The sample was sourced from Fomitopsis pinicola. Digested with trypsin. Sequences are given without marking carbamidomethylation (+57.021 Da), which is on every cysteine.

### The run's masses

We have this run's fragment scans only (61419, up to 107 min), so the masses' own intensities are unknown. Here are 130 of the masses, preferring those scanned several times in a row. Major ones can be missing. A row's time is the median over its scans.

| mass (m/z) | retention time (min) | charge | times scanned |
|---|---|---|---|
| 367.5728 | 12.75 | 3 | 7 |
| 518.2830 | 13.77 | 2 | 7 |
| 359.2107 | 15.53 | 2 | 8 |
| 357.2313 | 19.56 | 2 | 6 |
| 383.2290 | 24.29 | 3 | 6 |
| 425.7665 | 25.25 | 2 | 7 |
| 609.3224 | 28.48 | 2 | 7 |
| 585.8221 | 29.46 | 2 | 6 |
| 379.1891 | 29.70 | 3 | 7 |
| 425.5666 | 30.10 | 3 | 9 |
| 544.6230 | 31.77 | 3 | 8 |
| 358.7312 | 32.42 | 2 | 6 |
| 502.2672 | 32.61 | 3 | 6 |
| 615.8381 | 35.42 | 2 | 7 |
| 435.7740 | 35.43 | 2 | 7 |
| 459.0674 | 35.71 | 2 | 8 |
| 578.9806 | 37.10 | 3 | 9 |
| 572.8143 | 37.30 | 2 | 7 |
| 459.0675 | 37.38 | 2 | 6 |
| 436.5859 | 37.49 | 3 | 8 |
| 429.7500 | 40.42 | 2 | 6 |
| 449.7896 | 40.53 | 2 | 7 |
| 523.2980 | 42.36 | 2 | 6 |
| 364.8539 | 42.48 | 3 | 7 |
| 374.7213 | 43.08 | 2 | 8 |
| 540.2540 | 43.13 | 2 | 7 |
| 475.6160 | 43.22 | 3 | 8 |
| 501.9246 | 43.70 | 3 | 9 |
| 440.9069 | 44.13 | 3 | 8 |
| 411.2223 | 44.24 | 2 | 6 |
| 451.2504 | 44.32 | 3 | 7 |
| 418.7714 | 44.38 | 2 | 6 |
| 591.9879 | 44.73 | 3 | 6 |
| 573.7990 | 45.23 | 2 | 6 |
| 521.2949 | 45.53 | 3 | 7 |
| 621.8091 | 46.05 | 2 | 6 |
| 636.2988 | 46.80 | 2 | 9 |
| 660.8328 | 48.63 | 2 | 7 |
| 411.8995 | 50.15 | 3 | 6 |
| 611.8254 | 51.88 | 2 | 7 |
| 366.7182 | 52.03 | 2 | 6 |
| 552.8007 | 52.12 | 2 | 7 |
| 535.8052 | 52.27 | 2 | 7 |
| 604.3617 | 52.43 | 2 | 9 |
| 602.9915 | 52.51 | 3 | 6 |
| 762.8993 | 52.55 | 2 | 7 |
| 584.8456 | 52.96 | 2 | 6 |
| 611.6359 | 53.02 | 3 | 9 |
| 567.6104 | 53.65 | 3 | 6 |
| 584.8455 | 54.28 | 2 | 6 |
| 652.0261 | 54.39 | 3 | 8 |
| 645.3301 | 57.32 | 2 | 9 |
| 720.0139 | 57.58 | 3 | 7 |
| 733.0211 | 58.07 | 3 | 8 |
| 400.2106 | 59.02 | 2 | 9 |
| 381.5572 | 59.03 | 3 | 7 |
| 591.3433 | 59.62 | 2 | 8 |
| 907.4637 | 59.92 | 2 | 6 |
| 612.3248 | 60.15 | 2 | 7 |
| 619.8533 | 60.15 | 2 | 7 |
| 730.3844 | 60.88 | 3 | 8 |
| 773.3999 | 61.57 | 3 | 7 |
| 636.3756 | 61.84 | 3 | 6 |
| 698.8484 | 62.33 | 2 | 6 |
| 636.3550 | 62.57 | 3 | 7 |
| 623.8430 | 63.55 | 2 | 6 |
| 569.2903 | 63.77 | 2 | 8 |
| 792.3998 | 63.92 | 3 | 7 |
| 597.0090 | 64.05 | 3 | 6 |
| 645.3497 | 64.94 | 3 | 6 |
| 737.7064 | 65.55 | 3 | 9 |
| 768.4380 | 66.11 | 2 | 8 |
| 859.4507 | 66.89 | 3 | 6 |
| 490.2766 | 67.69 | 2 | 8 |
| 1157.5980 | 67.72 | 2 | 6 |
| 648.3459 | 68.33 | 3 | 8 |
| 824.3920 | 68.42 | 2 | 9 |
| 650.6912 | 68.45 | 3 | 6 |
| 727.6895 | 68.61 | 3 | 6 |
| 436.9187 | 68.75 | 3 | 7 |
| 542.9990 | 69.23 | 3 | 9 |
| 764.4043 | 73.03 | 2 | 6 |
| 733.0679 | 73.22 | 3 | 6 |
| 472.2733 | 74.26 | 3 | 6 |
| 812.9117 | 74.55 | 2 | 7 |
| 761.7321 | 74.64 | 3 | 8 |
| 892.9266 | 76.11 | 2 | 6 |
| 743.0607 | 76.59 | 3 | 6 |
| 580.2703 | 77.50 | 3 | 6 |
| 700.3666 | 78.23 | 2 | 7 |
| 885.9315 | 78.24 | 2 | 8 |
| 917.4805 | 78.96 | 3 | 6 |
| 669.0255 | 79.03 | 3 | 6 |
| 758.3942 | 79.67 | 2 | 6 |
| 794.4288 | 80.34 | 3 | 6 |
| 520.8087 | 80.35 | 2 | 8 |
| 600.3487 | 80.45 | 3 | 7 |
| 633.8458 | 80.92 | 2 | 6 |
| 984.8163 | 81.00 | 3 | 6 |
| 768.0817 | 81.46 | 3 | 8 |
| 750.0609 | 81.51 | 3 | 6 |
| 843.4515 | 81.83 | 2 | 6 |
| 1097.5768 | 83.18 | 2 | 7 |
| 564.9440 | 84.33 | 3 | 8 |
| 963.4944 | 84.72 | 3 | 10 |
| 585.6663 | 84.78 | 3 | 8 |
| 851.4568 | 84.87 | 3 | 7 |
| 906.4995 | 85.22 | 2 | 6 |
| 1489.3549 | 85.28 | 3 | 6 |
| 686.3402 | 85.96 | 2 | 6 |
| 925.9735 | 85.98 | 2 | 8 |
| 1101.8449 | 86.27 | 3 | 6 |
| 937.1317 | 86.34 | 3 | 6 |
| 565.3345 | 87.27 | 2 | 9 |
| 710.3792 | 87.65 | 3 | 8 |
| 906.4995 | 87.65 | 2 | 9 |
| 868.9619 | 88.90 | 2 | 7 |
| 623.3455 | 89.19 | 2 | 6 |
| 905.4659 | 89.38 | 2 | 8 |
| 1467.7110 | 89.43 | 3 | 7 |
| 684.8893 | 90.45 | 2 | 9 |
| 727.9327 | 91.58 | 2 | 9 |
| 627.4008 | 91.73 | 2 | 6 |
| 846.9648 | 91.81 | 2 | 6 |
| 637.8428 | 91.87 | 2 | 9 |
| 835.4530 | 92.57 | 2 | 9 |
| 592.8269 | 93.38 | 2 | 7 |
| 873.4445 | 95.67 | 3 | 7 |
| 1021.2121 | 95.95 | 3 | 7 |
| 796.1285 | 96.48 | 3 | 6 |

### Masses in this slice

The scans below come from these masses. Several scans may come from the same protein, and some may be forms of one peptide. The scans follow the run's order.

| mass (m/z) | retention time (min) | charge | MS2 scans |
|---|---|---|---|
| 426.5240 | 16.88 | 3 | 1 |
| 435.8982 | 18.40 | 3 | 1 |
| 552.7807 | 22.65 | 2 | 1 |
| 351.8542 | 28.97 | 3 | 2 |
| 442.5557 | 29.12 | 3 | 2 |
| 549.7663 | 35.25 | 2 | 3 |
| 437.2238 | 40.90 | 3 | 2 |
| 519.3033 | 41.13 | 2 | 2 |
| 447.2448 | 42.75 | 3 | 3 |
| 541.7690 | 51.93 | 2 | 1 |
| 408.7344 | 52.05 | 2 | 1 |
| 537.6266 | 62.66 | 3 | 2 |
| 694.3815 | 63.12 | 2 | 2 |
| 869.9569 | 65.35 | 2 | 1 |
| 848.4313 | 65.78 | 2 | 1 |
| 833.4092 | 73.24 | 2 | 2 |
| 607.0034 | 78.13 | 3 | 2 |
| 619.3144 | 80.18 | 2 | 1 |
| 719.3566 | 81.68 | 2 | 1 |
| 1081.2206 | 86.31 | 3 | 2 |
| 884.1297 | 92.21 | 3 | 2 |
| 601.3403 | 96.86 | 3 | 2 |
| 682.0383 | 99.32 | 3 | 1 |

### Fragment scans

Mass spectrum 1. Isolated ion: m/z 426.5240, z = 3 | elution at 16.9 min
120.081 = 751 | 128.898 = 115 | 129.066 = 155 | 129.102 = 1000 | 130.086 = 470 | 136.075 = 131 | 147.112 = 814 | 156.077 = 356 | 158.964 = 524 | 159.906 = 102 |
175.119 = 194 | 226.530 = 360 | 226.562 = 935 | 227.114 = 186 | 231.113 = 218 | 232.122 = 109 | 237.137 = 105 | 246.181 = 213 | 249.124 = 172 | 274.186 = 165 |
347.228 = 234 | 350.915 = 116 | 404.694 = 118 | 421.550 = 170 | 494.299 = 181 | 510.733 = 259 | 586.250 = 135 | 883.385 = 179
Interpreted peaks: 147.112: y1 | 246.181: y2 | 347.228: y3 | 494.299: y4 | 883.385: y7 | 510.733: y8^2 | 129.066: b2 | 129.102: y1-H2O | 130.086: y1-NH3 | 120.081: imm F
Call: AGEHCNDFTVK
ID confidence: very high
Protein: AB hydrolase-1 domain-containing protein (FOMPIDRAFT_1131812, S8F1X6, Fomitopsis schrenkii)

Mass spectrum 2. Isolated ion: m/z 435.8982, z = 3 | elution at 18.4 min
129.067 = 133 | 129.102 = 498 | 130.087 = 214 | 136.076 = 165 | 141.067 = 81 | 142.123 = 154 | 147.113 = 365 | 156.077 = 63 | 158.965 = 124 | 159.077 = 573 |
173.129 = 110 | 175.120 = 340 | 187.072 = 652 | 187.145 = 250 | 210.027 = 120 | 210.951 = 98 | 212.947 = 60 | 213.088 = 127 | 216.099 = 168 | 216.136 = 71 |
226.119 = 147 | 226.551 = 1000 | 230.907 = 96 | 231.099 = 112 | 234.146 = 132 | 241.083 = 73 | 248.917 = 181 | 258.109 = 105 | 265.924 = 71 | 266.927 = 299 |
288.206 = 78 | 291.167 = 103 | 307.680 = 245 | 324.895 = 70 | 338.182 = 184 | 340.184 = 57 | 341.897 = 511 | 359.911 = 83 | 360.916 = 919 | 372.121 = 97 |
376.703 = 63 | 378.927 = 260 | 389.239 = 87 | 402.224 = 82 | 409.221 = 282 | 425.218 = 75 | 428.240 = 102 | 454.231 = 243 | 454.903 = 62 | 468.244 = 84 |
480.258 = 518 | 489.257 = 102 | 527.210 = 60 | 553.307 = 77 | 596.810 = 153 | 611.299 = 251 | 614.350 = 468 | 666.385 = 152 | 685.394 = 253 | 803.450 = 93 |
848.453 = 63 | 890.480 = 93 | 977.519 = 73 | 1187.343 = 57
Interpreted peaks: 147.113: y1 | 234.146: y2 | 291.167: y3 | 454.231: y4 | 553.307: y5 | 666.385: y6 | 803.450: y7 | 402.224: y7^2 | 890.480: y8 | 977.519: y9 | 489.257: y9^2 | 596.810: y11^2 | 129.102: y1-H2O | 130.087: y1-NH3 | 216.136: y2-H2O | 480.258: y9-H2O^2 | 187.145: a2 | 338.182: int(SHL) | 425.218: int(SSHL) | 136.076: imm Y
Call: ITNSSHLVYGSK
ID confidence: very high
Protein: Carrier domain-containing protein (FOMPIDRAFT_142780, S8E041, Fomitopsis schrenkii)

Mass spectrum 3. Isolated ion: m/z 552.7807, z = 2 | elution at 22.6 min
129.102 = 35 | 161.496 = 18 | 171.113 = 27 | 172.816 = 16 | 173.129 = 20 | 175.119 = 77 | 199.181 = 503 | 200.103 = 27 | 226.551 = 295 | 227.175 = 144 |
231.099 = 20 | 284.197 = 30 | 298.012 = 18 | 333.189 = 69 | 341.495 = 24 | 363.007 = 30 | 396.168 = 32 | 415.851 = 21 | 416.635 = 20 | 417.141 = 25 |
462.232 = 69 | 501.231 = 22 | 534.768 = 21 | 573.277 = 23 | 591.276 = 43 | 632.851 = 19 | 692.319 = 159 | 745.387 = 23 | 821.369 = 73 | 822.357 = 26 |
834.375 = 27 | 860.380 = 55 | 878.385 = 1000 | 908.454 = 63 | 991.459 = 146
Interpreted peaks: 175.119: y1 | 333.189: y3 | 462.232: y4 | 591.276: y5 | 692.319: y6 | 821.369: y7 | 878.385: y8 | 991.459: y9 | 227.175: b2 | 284.197: b3 | 860.380: y8-H2O | 199.181: a2 | 171.113: int(LG) | 231.099: int(ET)
Call: LLGETEEGTR
ID confidence: very high
Protein: Carrier domain-containing protein (FOMPIDRAFT_142780, S8E041, Fomitopsis schrenkii)

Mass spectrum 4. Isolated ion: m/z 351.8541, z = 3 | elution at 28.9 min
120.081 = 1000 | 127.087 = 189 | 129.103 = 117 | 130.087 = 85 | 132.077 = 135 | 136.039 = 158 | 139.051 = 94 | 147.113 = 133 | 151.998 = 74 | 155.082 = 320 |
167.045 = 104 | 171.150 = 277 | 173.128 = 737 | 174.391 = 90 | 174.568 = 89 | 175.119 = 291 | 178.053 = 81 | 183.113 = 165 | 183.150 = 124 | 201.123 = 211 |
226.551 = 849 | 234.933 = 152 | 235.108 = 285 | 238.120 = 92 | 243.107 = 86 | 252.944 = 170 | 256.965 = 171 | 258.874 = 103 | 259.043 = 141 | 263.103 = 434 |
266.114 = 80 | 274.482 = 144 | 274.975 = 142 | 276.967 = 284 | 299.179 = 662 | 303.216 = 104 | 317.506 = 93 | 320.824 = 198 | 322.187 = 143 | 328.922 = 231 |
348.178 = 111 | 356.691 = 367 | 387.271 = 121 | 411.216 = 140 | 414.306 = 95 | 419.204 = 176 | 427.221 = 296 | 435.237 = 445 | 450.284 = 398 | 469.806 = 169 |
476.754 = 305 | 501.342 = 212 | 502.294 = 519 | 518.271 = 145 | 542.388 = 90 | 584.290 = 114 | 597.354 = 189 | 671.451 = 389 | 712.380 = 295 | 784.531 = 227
Interpreted peaks: 147.113: y1 | 303.216: y2 | 450.284: y3 | 597.354: y4 | 299.179: y4^2 | 712.380: y5 | 356.691: y5^2 | 243.107: b2 | 129.103: y1-H2O | 130.087: y1-NH3 | 348.178: y5-NH3^2 | 120.081: imm F
Call: NQVDFFRK
ID confidence: very high
Protein: AB hydrolase-1 domain-containing protein (FOMPIDRAFT_1131812, S8F1X6, Fomitopsis schrenkii)

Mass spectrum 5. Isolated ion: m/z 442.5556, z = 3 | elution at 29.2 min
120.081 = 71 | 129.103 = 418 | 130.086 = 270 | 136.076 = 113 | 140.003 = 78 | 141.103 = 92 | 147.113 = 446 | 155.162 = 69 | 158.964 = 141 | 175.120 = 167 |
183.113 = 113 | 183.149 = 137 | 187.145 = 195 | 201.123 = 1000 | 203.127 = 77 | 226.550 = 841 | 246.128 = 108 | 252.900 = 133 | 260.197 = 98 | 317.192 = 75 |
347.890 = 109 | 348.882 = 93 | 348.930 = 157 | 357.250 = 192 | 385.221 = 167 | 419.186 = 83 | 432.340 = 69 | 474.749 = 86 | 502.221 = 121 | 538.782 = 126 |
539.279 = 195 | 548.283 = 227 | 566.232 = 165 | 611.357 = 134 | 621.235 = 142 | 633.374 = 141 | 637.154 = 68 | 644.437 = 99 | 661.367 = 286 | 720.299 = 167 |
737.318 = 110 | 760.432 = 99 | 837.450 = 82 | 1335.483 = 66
Interpreted peaks: 175.120: y1 | 419.186: y3 | 566.232: y4 | 385.221: b3 | 548.283: b4 | 661.367: b5 | 760.432: b6 | 633.374: a5 | 136.076: imm Y
Call: IRDYLVM[Oxidation]EDR
ID confidence: very high
Protein: Carrier domain-containing protein (FOMPIDRAFT_142780, S8E041, Fomitopsis schrenkii)

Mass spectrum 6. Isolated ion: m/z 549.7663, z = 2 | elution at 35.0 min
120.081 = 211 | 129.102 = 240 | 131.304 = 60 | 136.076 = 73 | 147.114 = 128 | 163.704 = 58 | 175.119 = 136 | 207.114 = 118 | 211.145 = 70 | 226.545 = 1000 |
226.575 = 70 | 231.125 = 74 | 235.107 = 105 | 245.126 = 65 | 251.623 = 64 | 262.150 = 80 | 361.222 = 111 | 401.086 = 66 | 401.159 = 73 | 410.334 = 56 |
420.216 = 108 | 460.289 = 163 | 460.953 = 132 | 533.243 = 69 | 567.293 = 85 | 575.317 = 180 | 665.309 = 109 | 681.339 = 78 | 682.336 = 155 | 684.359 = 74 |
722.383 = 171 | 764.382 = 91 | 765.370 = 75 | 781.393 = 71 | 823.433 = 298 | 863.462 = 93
Interpreted peaks: 175.119: y1 | 262.150: y2 | 361.222: y3 | 460.289: y4 | 575.317: y5 | 722.383: y6 | 823.433: y7 | 245.126: y2-NH3 | 120.081: imm F
Call: AGM[Oxidation]TFDVVSR
ID confidence: very high
Protein: Carrier domain-containing protein (FOMPIDRAFT_142780, S8E041, Fomitopsis schrenkii)

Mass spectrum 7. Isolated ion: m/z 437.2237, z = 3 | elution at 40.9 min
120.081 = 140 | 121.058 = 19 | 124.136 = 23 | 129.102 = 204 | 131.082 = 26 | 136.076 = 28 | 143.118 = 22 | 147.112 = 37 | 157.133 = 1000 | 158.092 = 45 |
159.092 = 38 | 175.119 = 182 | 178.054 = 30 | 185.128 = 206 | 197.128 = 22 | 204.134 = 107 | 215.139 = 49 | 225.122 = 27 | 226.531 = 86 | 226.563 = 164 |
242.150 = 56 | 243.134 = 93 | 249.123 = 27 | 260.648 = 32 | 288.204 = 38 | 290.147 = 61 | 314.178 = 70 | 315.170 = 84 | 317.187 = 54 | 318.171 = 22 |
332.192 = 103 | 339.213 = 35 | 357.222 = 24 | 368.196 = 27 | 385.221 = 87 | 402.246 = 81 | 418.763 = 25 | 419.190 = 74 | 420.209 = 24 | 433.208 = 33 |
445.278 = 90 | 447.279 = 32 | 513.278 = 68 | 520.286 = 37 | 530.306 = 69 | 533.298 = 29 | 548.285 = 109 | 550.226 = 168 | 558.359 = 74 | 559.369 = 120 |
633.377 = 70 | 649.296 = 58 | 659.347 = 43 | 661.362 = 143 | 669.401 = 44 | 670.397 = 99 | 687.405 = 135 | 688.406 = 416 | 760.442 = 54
Compared with scan 5, the neutral mass is about 16.00 Da lighter. Recurring here: that scan's b3, b4, b5, b6, y1 and y3. Shifted by that mass: that scan's y4 to 550.226.
Interpreted peaks: 175.119: y1 | 290.147: y2 | 419.190: y3 | 550.226: y4 | 649.296: y5 | 385.221: b3 | 548.285: b4 | 661.362: b5 | 760.442: b6 | 158.092: y1-NH3 | 368.196: b3-NH3 | 357.222: a3 | 520.286: a4 | 633.377: a5 | 136.076: imm Y
Call: IRDYLVMEDR
ID confidence: very high
Protein: Carrier domain-containing protein (FOMPIDRAFT_142780, S8E041, Fomitopsis schrenkii)
Looks chimeric with: AIELLQGK/2 at m/z 436.27, with 147.112: y1 | 185.128: b2 | 204.134: y2 | 332.192: y3 | 445.278: y4 | 558.359: y5 | 687.405: y6

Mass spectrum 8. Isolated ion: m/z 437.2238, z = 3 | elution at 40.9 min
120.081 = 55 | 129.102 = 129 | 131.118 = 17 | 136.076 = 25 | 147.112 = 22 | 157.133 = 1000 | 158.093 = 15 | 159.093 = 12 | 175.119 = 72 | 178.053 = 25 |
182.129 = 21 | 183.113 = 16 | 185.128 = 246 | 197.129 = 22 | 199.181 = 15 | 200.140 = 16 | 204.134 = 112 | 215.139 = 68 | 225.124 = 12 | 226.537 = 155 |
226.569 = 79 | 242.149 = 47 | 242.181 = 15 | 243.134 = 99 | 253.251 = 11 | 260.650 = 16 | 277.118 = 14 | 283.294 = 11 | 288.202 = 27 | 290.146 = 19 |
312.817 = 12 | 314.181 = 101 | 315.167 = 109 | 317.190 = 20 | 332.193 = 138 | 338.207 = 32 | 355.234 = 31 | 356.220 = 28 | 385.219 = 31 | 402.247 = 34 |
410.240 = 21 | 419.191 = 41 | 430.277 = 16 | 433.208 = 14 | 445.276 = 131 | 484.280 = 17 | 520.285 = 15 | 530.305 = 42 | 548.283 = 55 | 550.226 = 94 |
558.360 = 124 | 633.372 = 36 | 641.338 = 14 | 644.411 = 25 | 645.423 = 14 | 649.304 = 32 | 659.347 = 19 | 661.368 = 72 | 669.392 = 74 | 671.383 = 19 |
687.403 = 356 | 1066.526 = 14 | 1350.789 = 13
Same precursor as scan 7 and at about the same time. Shared peaks include scan 7's b3, b4, b5, y1, y2, y3, y4 and y5.
Interpreted peaks: 175.119: y1 | 290.146: y2 | 419.191: y3 | 550.226: y4 | 649.304: y5 | 385.219: b3 | 548.283: b4 | 661.368: b5 | 158.093: y1-NH3 | 520.285: a4 | 633.372: a5 | 136.076: imm Y
Call: IRDYLVMEDR
ID confidence: high
Protein: Carrier domain-containing protein (FOMPIDRAFT_142780, S8E041, Fomitopsis schrenkii)
Looks chimeric with: AIELLQGK/2 at m/z 436.27, with 147.112: y1 | 185.128: b2 | 204.134: y2 | 332.193: y3 | 445.276: y4 | 558.360: y5 | 687.403: y6

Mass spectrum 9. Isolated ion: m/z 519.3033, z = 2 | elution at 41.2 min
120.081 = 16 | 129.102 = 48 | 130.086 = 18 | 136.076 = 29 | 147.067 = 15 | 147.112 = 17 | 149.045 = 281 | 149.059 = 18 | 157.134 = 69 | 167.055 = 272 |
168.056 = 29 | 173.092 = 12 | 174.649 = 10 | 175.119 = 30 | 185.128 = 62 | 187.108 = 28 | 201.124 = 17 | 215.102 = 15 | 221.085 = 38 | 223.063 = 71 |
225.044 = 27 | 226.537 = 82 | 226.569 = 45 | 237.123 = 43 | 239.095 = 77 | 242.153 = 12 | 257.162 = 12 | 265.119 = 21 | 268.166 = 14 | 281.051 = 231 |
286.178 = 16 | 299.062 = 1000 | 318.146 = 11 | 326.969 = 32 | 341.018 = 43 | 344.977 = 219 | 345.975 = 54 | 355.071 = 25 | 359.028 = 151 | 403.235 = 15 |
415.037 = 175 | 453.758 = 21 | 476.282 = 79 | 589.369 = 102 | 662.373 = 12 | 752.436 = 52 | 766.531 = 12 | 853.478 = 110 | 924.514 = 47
Interpreted peaks: 175.119: y1 | 476.282: y4 | 589.369: y5 | 752.436: y6 | 853.478: y7 | 924.514: y8 | 185.128: b2 | 286.178: b3 | 257.162: y2-NH3 | 453.758: y8-H2O^2 | 268.166: b3-H2O | 157.134: a2 | 136.076: imm Y
Call: LATYITTVR
ID confidence: very high
Protein: Carrier domain-containing protein (FOMPIDRAFT_142780, S8E041, Fomitopsis schrenkii)

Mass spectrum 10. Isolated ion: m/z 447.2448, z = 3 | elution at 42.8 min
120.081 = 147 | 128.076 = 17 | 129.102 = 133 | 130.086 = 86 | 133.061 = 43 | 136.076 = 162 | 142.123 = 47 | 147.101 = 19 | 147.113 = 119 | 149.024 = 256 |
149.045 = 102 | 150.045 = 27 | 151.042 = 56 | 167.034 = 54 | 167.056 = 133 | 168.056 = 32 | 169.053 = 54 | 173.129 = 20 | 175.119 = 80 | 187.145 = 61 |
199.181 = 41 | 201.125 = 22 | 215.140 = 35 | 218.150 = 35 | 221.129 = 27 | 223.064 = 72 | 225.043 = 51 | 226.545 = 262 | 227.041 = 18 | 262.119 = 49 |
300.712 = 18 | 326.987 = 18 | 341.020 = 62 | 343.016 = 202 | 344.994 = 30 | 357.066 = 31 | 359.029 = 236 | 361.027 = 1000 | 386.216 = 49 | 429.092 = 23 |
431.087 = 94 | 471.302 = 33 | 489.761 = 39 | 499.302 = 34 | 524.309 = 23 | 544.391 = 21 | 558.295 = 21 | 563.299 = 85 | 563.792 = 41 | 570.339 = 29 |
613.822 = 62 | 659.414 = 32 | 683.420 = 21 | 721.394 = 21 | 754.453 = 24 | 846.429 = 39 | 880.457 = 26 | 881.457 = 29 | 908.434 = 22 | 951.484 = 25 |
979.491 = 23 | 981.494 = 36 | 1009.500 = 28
Interpreted peaks: 147.113: y1 | 218.150: y2 | 489.761: y8^2 | 563.299: y9^2 | 613.822: y10^2 | 215.140: b2 | 129.102: y1-H2O | 130.086: y1-NH3 | 201.125: y2-NH3 | 187.145: a2 | 120.081: imm F | 136.076: imm Y
Call: LTFLRPACYAK
ID confidence: very high
Protein: Carrier domain-containing protein (FOMPIDRAFT_142780, S8E041, Fomitopsis schrenkii)

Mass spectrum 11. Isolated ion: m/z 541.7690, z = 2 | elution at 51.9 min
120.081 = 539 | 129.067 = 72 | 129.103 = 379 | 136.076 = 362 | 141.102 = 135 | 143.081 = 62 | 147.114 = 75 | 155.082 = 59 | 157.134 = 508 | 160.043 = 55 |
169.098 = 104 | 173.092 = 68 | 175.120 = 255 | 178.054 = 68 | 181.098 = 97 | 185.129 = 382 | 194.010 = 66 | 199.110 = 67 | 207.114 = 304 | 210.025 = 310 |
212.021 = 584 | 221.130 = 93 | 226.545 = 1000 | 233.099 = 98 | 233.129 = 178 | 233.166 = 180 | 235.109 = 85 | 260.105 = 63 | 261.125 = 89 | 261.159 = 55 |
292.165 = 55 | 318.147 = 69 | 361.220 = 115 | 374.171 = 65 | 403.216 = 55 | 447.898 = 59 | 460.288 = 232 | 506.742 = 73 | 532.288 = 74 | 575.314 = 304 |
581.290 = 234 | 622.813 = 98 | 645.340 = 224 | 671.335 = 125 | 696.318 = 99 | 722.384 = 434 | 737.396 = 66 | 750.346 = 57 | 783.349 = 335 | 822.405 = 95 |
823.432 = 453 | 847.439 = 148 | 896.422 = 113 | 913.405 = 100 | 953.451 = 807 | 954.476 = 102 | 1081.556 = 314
Against scan 6, the neutral mass is about 15.99 Da lighter. The peaks in common include that scan's y1, y3, y4, y5, y6 and y7.
Interpreted peaks: 175.120: y1 | 361.220: y3 | 460.288: y4 | 575.314: y5 | 722.384: y6 | 823.432: y7 | 954.476: y8 | 129.067: b2 | 260.105: b3 | 403.216: y7-H2O^2 | 120.081: imm F
Call: AGMTFDVVSR
ID confidence: very high
Protein: Carrier domain-containing protein (FOMPIDRAFT_142780, S8E041, Fomitopsis schrenkii)

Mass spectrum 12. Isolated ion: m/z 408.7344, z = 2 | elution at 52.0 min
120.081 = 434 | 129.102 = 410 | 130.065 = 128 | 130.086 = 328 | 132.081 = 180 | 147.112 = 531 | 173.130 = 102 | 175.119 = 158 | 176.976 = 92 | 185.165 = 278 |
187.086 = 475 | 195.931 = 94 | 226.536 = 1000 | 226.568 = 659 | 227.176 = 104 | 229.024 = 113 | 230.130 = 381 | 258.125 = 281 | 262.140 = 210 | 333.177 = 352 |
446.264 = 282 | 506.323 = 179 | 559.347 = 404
Interpreted peaks: 147.112: y1 | 262.140: y2 | 333.177: y3 | 446.264: y4 | 559.347: y5 | 258.125: b2 | 129.102: y1-H2O | 130.086: y1-NH3 | 230.130: a2
Call: AWLLADK
ID confidence: very high
Protein: AB hydrolase-1 domain-containing protein (FOMPIDRAFT_1131812, S8F1X6, Fomitopsis schrenkii)

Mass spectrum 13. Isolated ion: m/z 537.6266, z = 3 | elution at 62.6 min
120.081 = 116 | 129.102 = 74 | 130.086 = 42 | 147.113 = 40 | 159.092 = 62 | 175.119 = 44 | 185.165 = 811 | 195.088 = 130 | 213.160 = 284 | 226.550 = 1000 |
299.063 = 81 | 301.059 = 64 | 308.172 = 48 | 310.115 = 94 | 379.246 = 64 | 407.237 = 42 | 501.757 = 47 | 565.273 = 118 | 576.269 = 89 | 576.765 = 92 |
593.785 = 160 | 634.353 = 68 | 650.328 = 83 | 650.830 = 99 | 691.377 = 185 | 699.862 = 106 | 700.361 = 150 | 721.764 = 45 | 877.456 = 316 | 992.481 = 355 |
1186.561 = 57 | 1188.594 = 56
Interpreted peaks: 175.119: y1 | 634.353: y6 | 691.377: y7 | 877.456: y8 | 992.481: y9 | 565.273: y10^2 | 1186.561: y11 | 593.785: y11^2 | 650.328: y12^2 | 699.862: y13^2 | 213.160: b2 | 185.165: a2 | 195.088: int(GH) | 308.172: int(IGH) | 310.115: int(GHD) | 159.092: imm W | 650.830: y12^2 13C | 700.361: y13^2 13C
Call: VIVIGHDWGSALTSR
ID confidence: very high
Protein: AB hydrolase-1 domain-containing protein (FOMPIDRAFT_1131812, S8F1X6, Fomitopsis schrenkii)

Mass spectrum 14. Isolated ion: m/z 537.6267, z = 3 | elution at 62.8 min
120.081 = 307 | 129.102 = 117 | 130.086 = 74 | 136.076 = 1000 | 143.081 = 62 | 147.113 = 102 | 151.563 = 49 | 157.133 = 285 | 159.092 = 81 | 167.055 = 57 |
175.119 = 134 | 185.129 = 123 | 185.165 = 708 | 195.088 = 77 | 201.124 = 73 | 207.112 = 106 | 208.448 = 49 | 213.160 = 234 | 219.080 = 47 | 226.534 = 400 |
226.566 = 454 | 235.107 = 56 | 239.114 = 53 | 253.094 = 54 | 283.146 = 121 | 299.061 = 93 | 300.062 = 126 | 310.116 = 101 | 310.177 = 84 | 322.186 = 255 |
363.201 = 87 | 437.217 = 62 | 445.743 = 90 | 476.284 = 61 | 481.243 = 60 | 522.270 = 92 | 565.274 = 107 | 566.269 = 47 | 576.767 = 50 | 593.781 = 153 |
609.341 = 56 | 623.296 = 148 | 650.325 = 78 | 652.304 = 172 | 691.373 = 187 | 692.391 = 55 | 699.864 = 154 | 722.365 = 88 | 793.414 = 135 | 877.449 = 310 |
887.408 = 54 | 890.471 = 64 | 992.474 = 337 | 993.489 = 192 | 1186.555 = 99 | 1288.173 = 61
Same precursor as scan 13 and at about the same time. The peaks in common include that scan's y7, y8, y9, y10^2, y11, y11^2, y12^2 and y13^2.
Interpreted peaks: 175.119: y1 | 363.201: y3 | 476.284: y4 | 691.373: y7 | 877.449: y8 | 992.474: y9 | 565.274: y10^2 | 1186.555: y11 | 593.781: y11^2 | 650.325: y12^2 | 699.864: y13^2 | 213.160: b2 | 185.165: a2 | 310.116: int(GHD) | 159.092: imm W
Call: VIVIGHDWGSALTSR
ID confidence: very high
Protein: AB hydrolase-1 domain-containing protein (FOMPIDRAFT_1131812, S8F1X6, Fomitopsis schrenkii)
Looks chimeric with: HTLENGYAVWDFR/3 at m/z 536.59, with 239.114: b2 | 322.186: y2 | 437.217: y3 | 481.243: b4 | 623.296: y4 | 652.304: b6 | 722.365: y5

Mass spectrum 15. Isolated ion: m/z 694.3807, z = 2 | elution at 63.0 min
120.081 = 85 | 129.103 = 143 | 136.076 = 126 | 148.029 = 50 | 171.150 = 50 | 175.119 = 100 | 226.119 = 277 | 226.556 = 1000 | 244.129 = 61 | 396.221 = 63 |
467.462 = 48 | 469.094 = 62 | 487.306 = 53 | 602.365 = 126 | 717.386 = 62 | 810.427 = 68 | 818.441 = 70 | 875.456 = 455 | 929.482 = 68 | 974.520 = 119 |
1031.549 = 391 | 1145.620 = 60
Interpreted peaks: 175.119: y1 | 602.365: y6 | 717.386: y7 | 818.441: y8 | 875.456: y9 | 974.520: y10 | 1031.549: y11 | 244.129: b3 | 226.119: b3-H2O | 396.221: b5-H2O
Call: GSVLGVGTDLGGSIR
ID confidence: very high
Protein: amidase (FOMPIDRAFT_1113035, S8EMD2, Fomitopsis schrenkii)

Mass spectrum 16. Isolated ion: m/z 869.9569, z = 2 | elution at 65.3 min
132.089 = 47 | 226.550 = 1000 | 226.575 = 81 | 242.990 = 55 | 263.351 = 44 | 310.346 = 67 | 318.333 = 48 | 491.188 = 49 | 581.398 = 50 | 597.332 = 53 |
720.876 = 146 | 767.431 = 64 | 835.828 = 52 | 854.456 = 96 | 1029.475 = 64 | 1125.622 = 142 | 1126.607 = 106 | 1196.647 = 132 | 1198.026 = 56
Interpreted peaks: 597.332: y5 | 767.431: y7 | 854.456: y8 | 1125.622: y11 | 1196.647: y12 | 720.876: y14^2
Call: VAAGPM[Oxidation]AGTLSGLTTFTK
ID confidence: high
Protein: amidase (FOMPIDRAFT_1113035, S8EMD2, Fomitopsis schrenkii)

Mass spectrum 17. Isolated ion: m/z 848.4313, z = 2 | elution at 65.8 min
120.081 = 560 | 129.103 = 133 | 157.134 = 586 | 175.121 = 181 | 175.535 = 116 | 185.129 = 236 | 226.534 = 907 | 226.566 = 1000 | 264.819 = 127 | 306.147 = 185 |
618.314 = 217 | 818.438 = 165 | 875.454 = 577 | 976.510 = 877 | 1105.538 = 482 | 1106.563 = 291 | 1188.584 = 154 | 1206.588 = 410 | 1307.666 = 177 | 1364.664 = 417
Interpreted peaks: 175.121: y1 | 618.314: y5 | 818.438: y7 | 875.454: y8 | 976.510: y9 | 1105.538: y10 | 1206.588: y11 | 1307.666: y12 | 1364.664: y13 | 185.129: b2 | 1188.584: y11-H2O | 157.134: a2 | 306.147: int(FGT) | 120.081: imm F
Call: AIFGTTETGSLLNSER
ID confidence: very high
Protein: Carrier domain-containing protein (FOMPIDRAFT_142780, S8E041, Fomitopsis schrenkii)

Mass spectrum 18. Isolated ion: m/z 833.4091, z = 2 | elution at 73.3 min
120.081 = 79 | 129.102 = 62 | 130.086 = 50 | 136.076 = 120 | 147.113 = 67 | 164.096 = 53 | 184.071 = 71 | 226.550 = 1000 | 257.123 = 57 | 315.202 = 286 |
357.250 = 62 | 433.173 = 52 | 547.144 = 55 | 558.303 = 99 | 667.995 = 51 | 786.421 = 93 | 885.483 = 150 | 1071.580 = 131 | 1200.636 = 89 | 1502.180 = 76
Interpreted peaks: 147.113: y1 | 315.202: y3 | 558.303: y5 | 786.421: y7 | 885.483: y8 | 1071.580: y10 | 1200.636: y11 | 129.102: y1-H2O | 130.086: y1-NH3 | 184.071: b3-H2O | 136.076: imm Y
Call: GSGTYESVVLDGWPAK
ID confidence: high
Protein: Carrier domain-containing protein (FOMPIDRAFT_142780, S8E041, Fomitopsis schrenkii)

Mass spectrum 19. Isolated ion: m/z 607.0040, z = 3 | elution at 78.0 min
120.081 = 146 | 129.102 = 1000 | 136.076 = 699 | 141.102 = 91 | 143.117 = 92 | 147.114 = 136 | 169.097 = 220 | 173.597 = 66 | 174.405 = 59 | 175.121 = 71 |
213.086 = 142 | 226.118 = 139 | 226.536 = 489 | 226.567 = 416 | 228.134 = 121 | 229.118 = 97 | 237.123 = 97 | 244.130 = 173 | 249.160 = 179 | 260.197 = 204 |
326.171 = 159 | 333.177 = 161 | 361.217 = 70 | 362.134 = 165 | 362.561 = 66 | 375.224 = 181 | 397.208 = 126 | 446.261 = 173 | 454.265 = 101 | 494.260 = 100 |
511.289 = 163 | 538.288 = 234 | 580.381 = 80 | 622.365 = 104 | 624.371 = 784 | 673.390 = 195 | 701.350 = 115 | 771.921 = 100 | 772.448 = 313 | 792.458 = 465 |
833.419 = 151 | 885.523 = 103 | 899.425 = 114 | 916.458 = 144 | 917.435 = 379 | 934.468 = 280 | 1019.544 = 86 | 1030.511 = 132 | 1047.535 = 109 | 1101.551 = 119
Interpreted peaks: 147.114: y1 | 333.177: y3 | 446.261: y4 | 673.390: y6 | 772.448: y7 | 885.523: y8 | 771.921: y14^2 | 833.419: b7 | 934.468: b8 | 1047.535: b9 | 129.102: y1-H2O | 701.350: b6-NH3 | 916.458: b8-H2O | 917.435: b8-NH3 | 1030.511: b9-NH3 | 249.160: a2 | 136.076: imm Y
Call: YIGRLDDTLVQVLGEK
ID confidence: very high
Protein: Carrier domain-containing protein (FOMPIDRAFT_142780, S8E041, Fomitopsis schrenkii)
Looks chimeric with: GLKPDIPALDTYYDKL/3 at m/z 607.99, with 260.197: y2 | 375.224: y3 | 511.289: b5 | 538.288: y4 | 624.371: b6 | 792.458: b8 | 1101.551: y9

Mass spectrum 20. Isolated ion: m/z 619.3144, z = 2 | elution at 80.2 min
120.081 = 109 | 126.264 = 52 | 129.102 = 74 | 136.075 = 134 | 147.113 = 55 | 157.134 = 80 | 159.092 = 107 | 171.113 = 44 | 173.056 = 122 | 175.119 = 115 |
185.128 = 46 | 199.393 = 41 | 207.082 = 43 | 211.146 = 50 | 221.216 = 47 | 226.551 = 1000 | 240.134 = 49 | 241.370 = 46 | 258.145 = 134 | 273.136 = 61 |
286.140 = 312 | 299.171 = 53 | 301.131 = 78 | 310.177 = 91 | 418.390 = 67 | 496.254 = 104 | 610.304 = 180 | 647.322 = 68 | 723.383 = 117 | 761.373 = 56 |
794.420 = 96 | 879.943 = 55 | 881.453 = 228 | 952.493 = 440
Interpreted peaks: 147.113: y1 | 310.177: y2 | 496.254: y3 | 610.304: y4 | 723.383: y5 | 794.420: y6 | 881.453: y7 | 952.493: y8 | 173.056: b2 | 286.140: b3 | 129.102: y1-H2O | 258.145: a3 | 157.134: int(IA-CO) | 171.113: int(GI) | 185.128: int(IA) | 273.136: int(NW-CO) | 299.171: int(ALN) | 301.131: int(NW) | 136.075: imm Y | 159.092: imm W
Call: DGIASALNWYK
ID confidence: very high
Protein: AB hydrolase-1 domain-containing protein (FOMPIDRAFT_1131812, S8F1X6, Fomitopsis schrenkii)

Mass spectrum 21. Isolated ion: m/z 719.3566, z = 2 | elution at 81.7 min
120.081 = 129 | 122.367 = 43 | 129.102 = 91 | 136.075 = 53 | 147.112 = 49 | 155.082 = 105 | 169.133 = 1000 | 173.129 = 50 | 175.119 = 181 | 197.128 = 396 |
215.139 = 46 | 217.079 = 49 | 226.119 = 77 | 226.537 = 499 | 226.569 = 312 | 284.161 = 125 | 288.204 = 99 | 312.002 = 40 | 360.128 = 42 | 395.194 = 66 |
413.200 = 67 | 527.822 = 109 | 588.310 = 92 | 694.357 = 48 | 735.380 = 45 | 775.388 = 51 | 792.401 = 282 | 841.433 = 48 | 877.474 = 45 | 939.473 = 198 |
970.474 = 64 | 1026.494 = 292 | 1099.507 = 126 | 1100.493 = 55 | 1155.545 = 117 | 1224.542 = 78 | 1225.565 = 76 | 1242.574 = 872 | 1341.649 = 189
Interpreted peaks: 175.119: y1 | 694.357: y6 | 841.433: y7 | 970.474: y8 | 1099.507: y9 | 155.082: b2 | 226.119: b3 | 120.081: imm F
Call: GPALEEFSDVFAR
ID confidence: high
Protein: DUF382-domain-containing protein (DAEQUDRAFT_744353, A0A165RZM4, Daedalea quercina)

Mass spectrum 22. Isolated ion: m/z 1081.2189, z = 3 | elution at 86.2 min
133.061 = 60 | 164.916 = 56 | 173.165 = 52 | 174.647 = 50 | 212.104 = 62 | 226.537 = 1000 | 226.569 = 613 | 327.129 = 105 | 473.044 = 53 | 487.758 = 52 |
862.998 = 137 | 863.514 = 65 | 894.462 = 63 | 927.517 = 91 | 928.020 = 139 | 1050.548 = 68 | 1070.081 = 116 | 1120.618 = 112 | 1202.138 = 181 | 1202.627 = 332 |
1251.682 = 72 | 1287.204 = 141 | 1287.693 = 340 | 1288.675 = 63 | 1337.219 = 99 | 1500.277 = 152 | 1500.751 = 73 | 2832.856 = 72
Interpreted peaks: 862.998: y15^2 | 927.517: y16^2 | 1070.081: y19^2 | 1120.618: y20^2 | 1202.138: y21^2 | 1251.682: y22^2 | 1287.204: y23^2 | 928.020: y16^2 13C
Call: DQPNDVAVYTGIDEPGPLLRPLTYSQVQR
ID confidence: high
Protein: Carrier domain-containing protein (FOMPIDRAFT_142780, S8E041, Fomitopsis schrenkii)

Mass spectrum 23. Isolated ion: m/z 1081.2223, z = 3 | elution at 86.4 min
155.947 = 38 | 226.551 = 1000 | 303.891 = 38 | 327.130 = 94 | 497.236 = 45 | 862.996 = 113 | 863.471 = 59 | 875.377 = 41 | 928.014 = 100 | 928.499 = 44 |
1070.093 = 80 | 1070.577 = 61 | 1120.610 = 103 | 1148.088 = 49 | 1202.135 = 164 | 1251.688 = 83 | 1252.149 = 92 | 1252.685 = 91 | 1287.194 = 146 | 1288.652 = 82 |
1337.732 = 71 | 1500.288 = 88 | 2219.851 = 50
The same precursor as scan 22 and at about the same time. Shared peaks include scan 22's y15^2, y19^2, y20^2, y21^2, y22^2 and y23^2.
Interpreted peaks: 862.996: y15^2 | 1070.093: y19^2 | 1120.610: y20^2 | 1202.135: y21^2 | 1251.688: y22^2 | 1287.194: y23^2 | 327.130: int(PND) | 497.236: int(PNDVA)
Call: DQPNDVAVYTGIDEPGPLLRPLTYSQVQR
ID confidence: low
Protein: Carrier domain-containing protein (FOMPIDRAFT_142780, S8E041, Fomitopsis schrenkii), if the peptide is right

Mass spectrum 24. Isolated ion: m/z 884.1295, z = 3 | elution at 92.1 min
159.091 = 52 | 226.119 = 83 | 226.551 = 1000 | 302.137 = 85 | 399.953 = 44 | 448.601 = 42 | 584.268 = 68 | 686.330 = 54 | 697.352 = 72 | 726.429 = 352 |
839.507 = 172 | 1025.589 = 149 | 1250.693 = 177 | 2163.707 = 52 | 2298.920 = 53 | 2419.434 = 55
Interpreted peaks: 726.429: y7 | 839.507: y8 | 1025.589: y9 | 1250.693: y11 | 302.137: b3 | 584.268: b7-H2O | 697.352: b8-H2O | 226.119: int(PQ) | 686.330: int(PAFQQN) | 159.091: imm W
Call: ATEATGALPAFQQNPQWLPVNIAGR
ID confidence: low
Protein: Carrier domain-containing protein (FOMPIDRAFT_142780, S8E041, Fomitopsis schrenkii), if the peptide is right

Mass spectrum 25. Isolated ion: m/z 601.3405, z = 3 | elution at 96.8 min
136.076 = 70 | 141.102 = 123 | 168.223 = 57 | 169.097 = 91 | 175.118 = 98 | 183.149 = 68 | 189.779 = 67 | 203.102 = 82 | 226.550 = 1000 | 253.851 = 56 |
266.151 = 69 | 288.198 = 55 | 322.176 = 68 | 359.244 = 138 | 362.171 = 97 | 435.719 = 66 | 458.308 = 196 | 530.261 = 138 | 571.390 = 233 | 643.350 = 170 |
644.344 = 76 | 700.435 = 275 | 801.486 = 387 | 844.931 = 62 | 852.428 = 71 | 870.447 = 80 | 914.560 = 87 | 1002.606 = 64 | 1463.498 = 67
Interpreted peaks: 175.118: y1 | 288.198: y2 | 359.244: y3 | 458.308: y4 | 571.390: y5 | 700.435: y6 | 801.486: y7 | 914.560: y8 | 169.097: b2 | 266.151: b3 | 530.261: b5 | 643.350: b6 | 870.447: b9-H2O | 141.102: a2 | 362.171: int(PTY) | 136.076: imm Y
Call: PAPTYIASSLTELVAIR
ID confidence: very high
Protein: Carrier domain-containing protein (FOMPIDRAFT_142780, S8E041, Fomitopsis schrenkii)

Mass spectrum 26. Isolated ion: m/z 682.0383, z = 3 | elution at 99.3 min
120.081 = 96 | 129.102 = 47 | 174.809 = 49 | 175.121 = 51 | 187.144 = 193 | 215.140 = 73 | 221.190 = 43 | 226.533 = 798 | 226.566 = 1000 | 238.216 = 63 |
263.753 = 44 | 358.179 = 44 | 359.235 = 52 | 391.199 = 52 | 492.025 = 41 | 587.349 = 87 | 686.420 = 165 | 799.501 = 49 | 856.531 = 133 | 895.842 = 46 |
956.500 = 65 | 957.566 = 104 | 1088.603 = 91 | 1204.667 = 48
Interpreted peaks: 175.121: y1 | 359.235: y3 | 587.349: y5 | 686.420: y6 | 799.501: y7 | 856.531: y8 | 957.566: y9 | 1088.603: y10 | 215.140: b2 | 956.500: b9 | 187.144: a2
Call: TLEEEAVLAMTGIVVEALR
ID confidence: very high
Protein: amidase (FOMPIDRAFT_1113035, S8EMD2, Fomitopsis schrenkii)

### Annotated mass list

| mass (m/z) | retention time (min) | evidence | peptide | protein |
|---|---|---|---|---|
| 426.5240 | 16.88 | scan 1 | AGEHCNDFTVK | AB hydrolase-1 domain-containing protein (S8F1X6) |
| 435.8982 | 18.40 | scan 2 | ITNSSHLVYGSK | Carrier domain-containing protein (S8E041) |
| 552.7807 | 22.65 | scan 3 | LLGETEEGTR | Carrier domain-containing protein (S8E041) |
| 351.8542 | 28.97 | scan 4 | NQVDFFRK | AB hydrolase-1 domain-containing protein (S8F1X6) |
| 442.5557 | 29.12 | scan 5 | IRDYLVM[Oxidation]EDR | Carrier domain-containing protein (S8E041) |
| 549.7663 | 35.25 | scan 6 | AGM[Oxidation]TFDVVSR | Carrier domain-containing protein (S8E041) |
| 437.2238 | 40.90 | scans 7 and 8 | IRDYLVMEDR | Carrier domain-containing protein (S8E041) |
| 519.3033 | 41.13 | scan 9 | LATYITTVR | Carrier domain-containing protein (S8E041) |
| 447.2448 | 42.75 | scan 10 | LTFLRPACYAK | Carrier domain-containing protein (S8E041) |
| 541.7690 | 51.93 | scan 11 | AGMTFDVVSR | Carrier domain-containing protein (S8E041) |
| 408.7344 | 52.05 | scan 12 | AWLLADK | AB hydrolase-1 domain-containing protein (S8F1X6) |
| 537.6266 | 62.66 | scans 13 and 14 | VIVIGHDWGSALTSR | AB hydrolase-1 domain-containing protein (S8F1X6) |
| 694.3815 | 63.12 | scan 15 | GSVLGVGTDLGGSIR | amidase (S8EMD2) |
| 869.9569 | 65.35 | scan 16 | VAAGPM[Oxidation]AGTLSGLTTFTK | amidase (S8EMD2) |
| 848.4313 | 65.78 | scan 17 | AIFGTTETGSLLNSER | Carrier domain-containing protein (S8E041) |
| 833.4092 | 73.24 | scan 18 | GSGTYESVVLDGWPAK | Carrier domain-containing protein (S8E041) |
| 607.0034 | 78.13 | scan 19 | YIGRLDDTLVQVLGEK | Carrier domain-containing protein (S8E041) |
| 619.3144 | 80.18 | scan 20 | DGIASALNWYK | AB hydrolase-1 domain-containing protein (S8F1X6) |
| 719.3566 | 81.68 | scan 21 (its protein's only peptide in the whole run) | GPALEEFSDVFAR | DUF382-domain-containing protein (A0A165RZM4) (rests on one peptide) |
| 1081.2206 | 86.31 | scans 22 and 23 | DQPNDVAVYTGIDEPGPLLRPLTYSQVQR | Carrier domain-containing protein (S8E041) |
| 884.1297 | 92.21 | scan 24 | ATEATGALPAFQQNPQWLPVNIAGR (uncertain) | Carrier domain-containing protein (S8E041), if the peptide is right |
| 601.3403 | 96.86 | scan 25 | PAPTYIASSLTELVAIR | Carrier domain-containing protein (S8E041) |
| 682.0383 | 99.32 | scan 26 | TLEEEAVLAMTGIVVEALR | amidase (S8EMD2) |

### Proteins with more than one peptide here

- Scans 1, 4, 12, 13, 14 and 20: 5 peptides of AB hydrolase-1 domain-containing protein (FOMPIDRAFT_1131812, S8F1X6, Fomitopsis schrenkii). These scans cover residues 47-54, 100-114, 204-210, 233-243 and 286-296 of its 327 residues.
- Scans 2, 3, 5, 6, 7, 8, 9, 10, 11, 17, 18, 19, 22 and 25: 11 peptides of Carrier domain-containing protein (FOMPIDRAFT_142780, S8E041, Fomitopsis schrenkii). These scans cover residues 2-18, 21-49, 120-131, 284-293, 325-340, 357-382, 410-425, 516-526, 622-630 and 951-960 of its 1040 residues. Scans 23 and 24 may belong here too.
- Scans 15, 16 and 26: 3 peptides of amidase (FOMPIDRAFT_1113035, S8EMD2, Fomitopsis schrenkii). These scans cover residues 219-233, 268-285 and 537-555 of its 562 residues.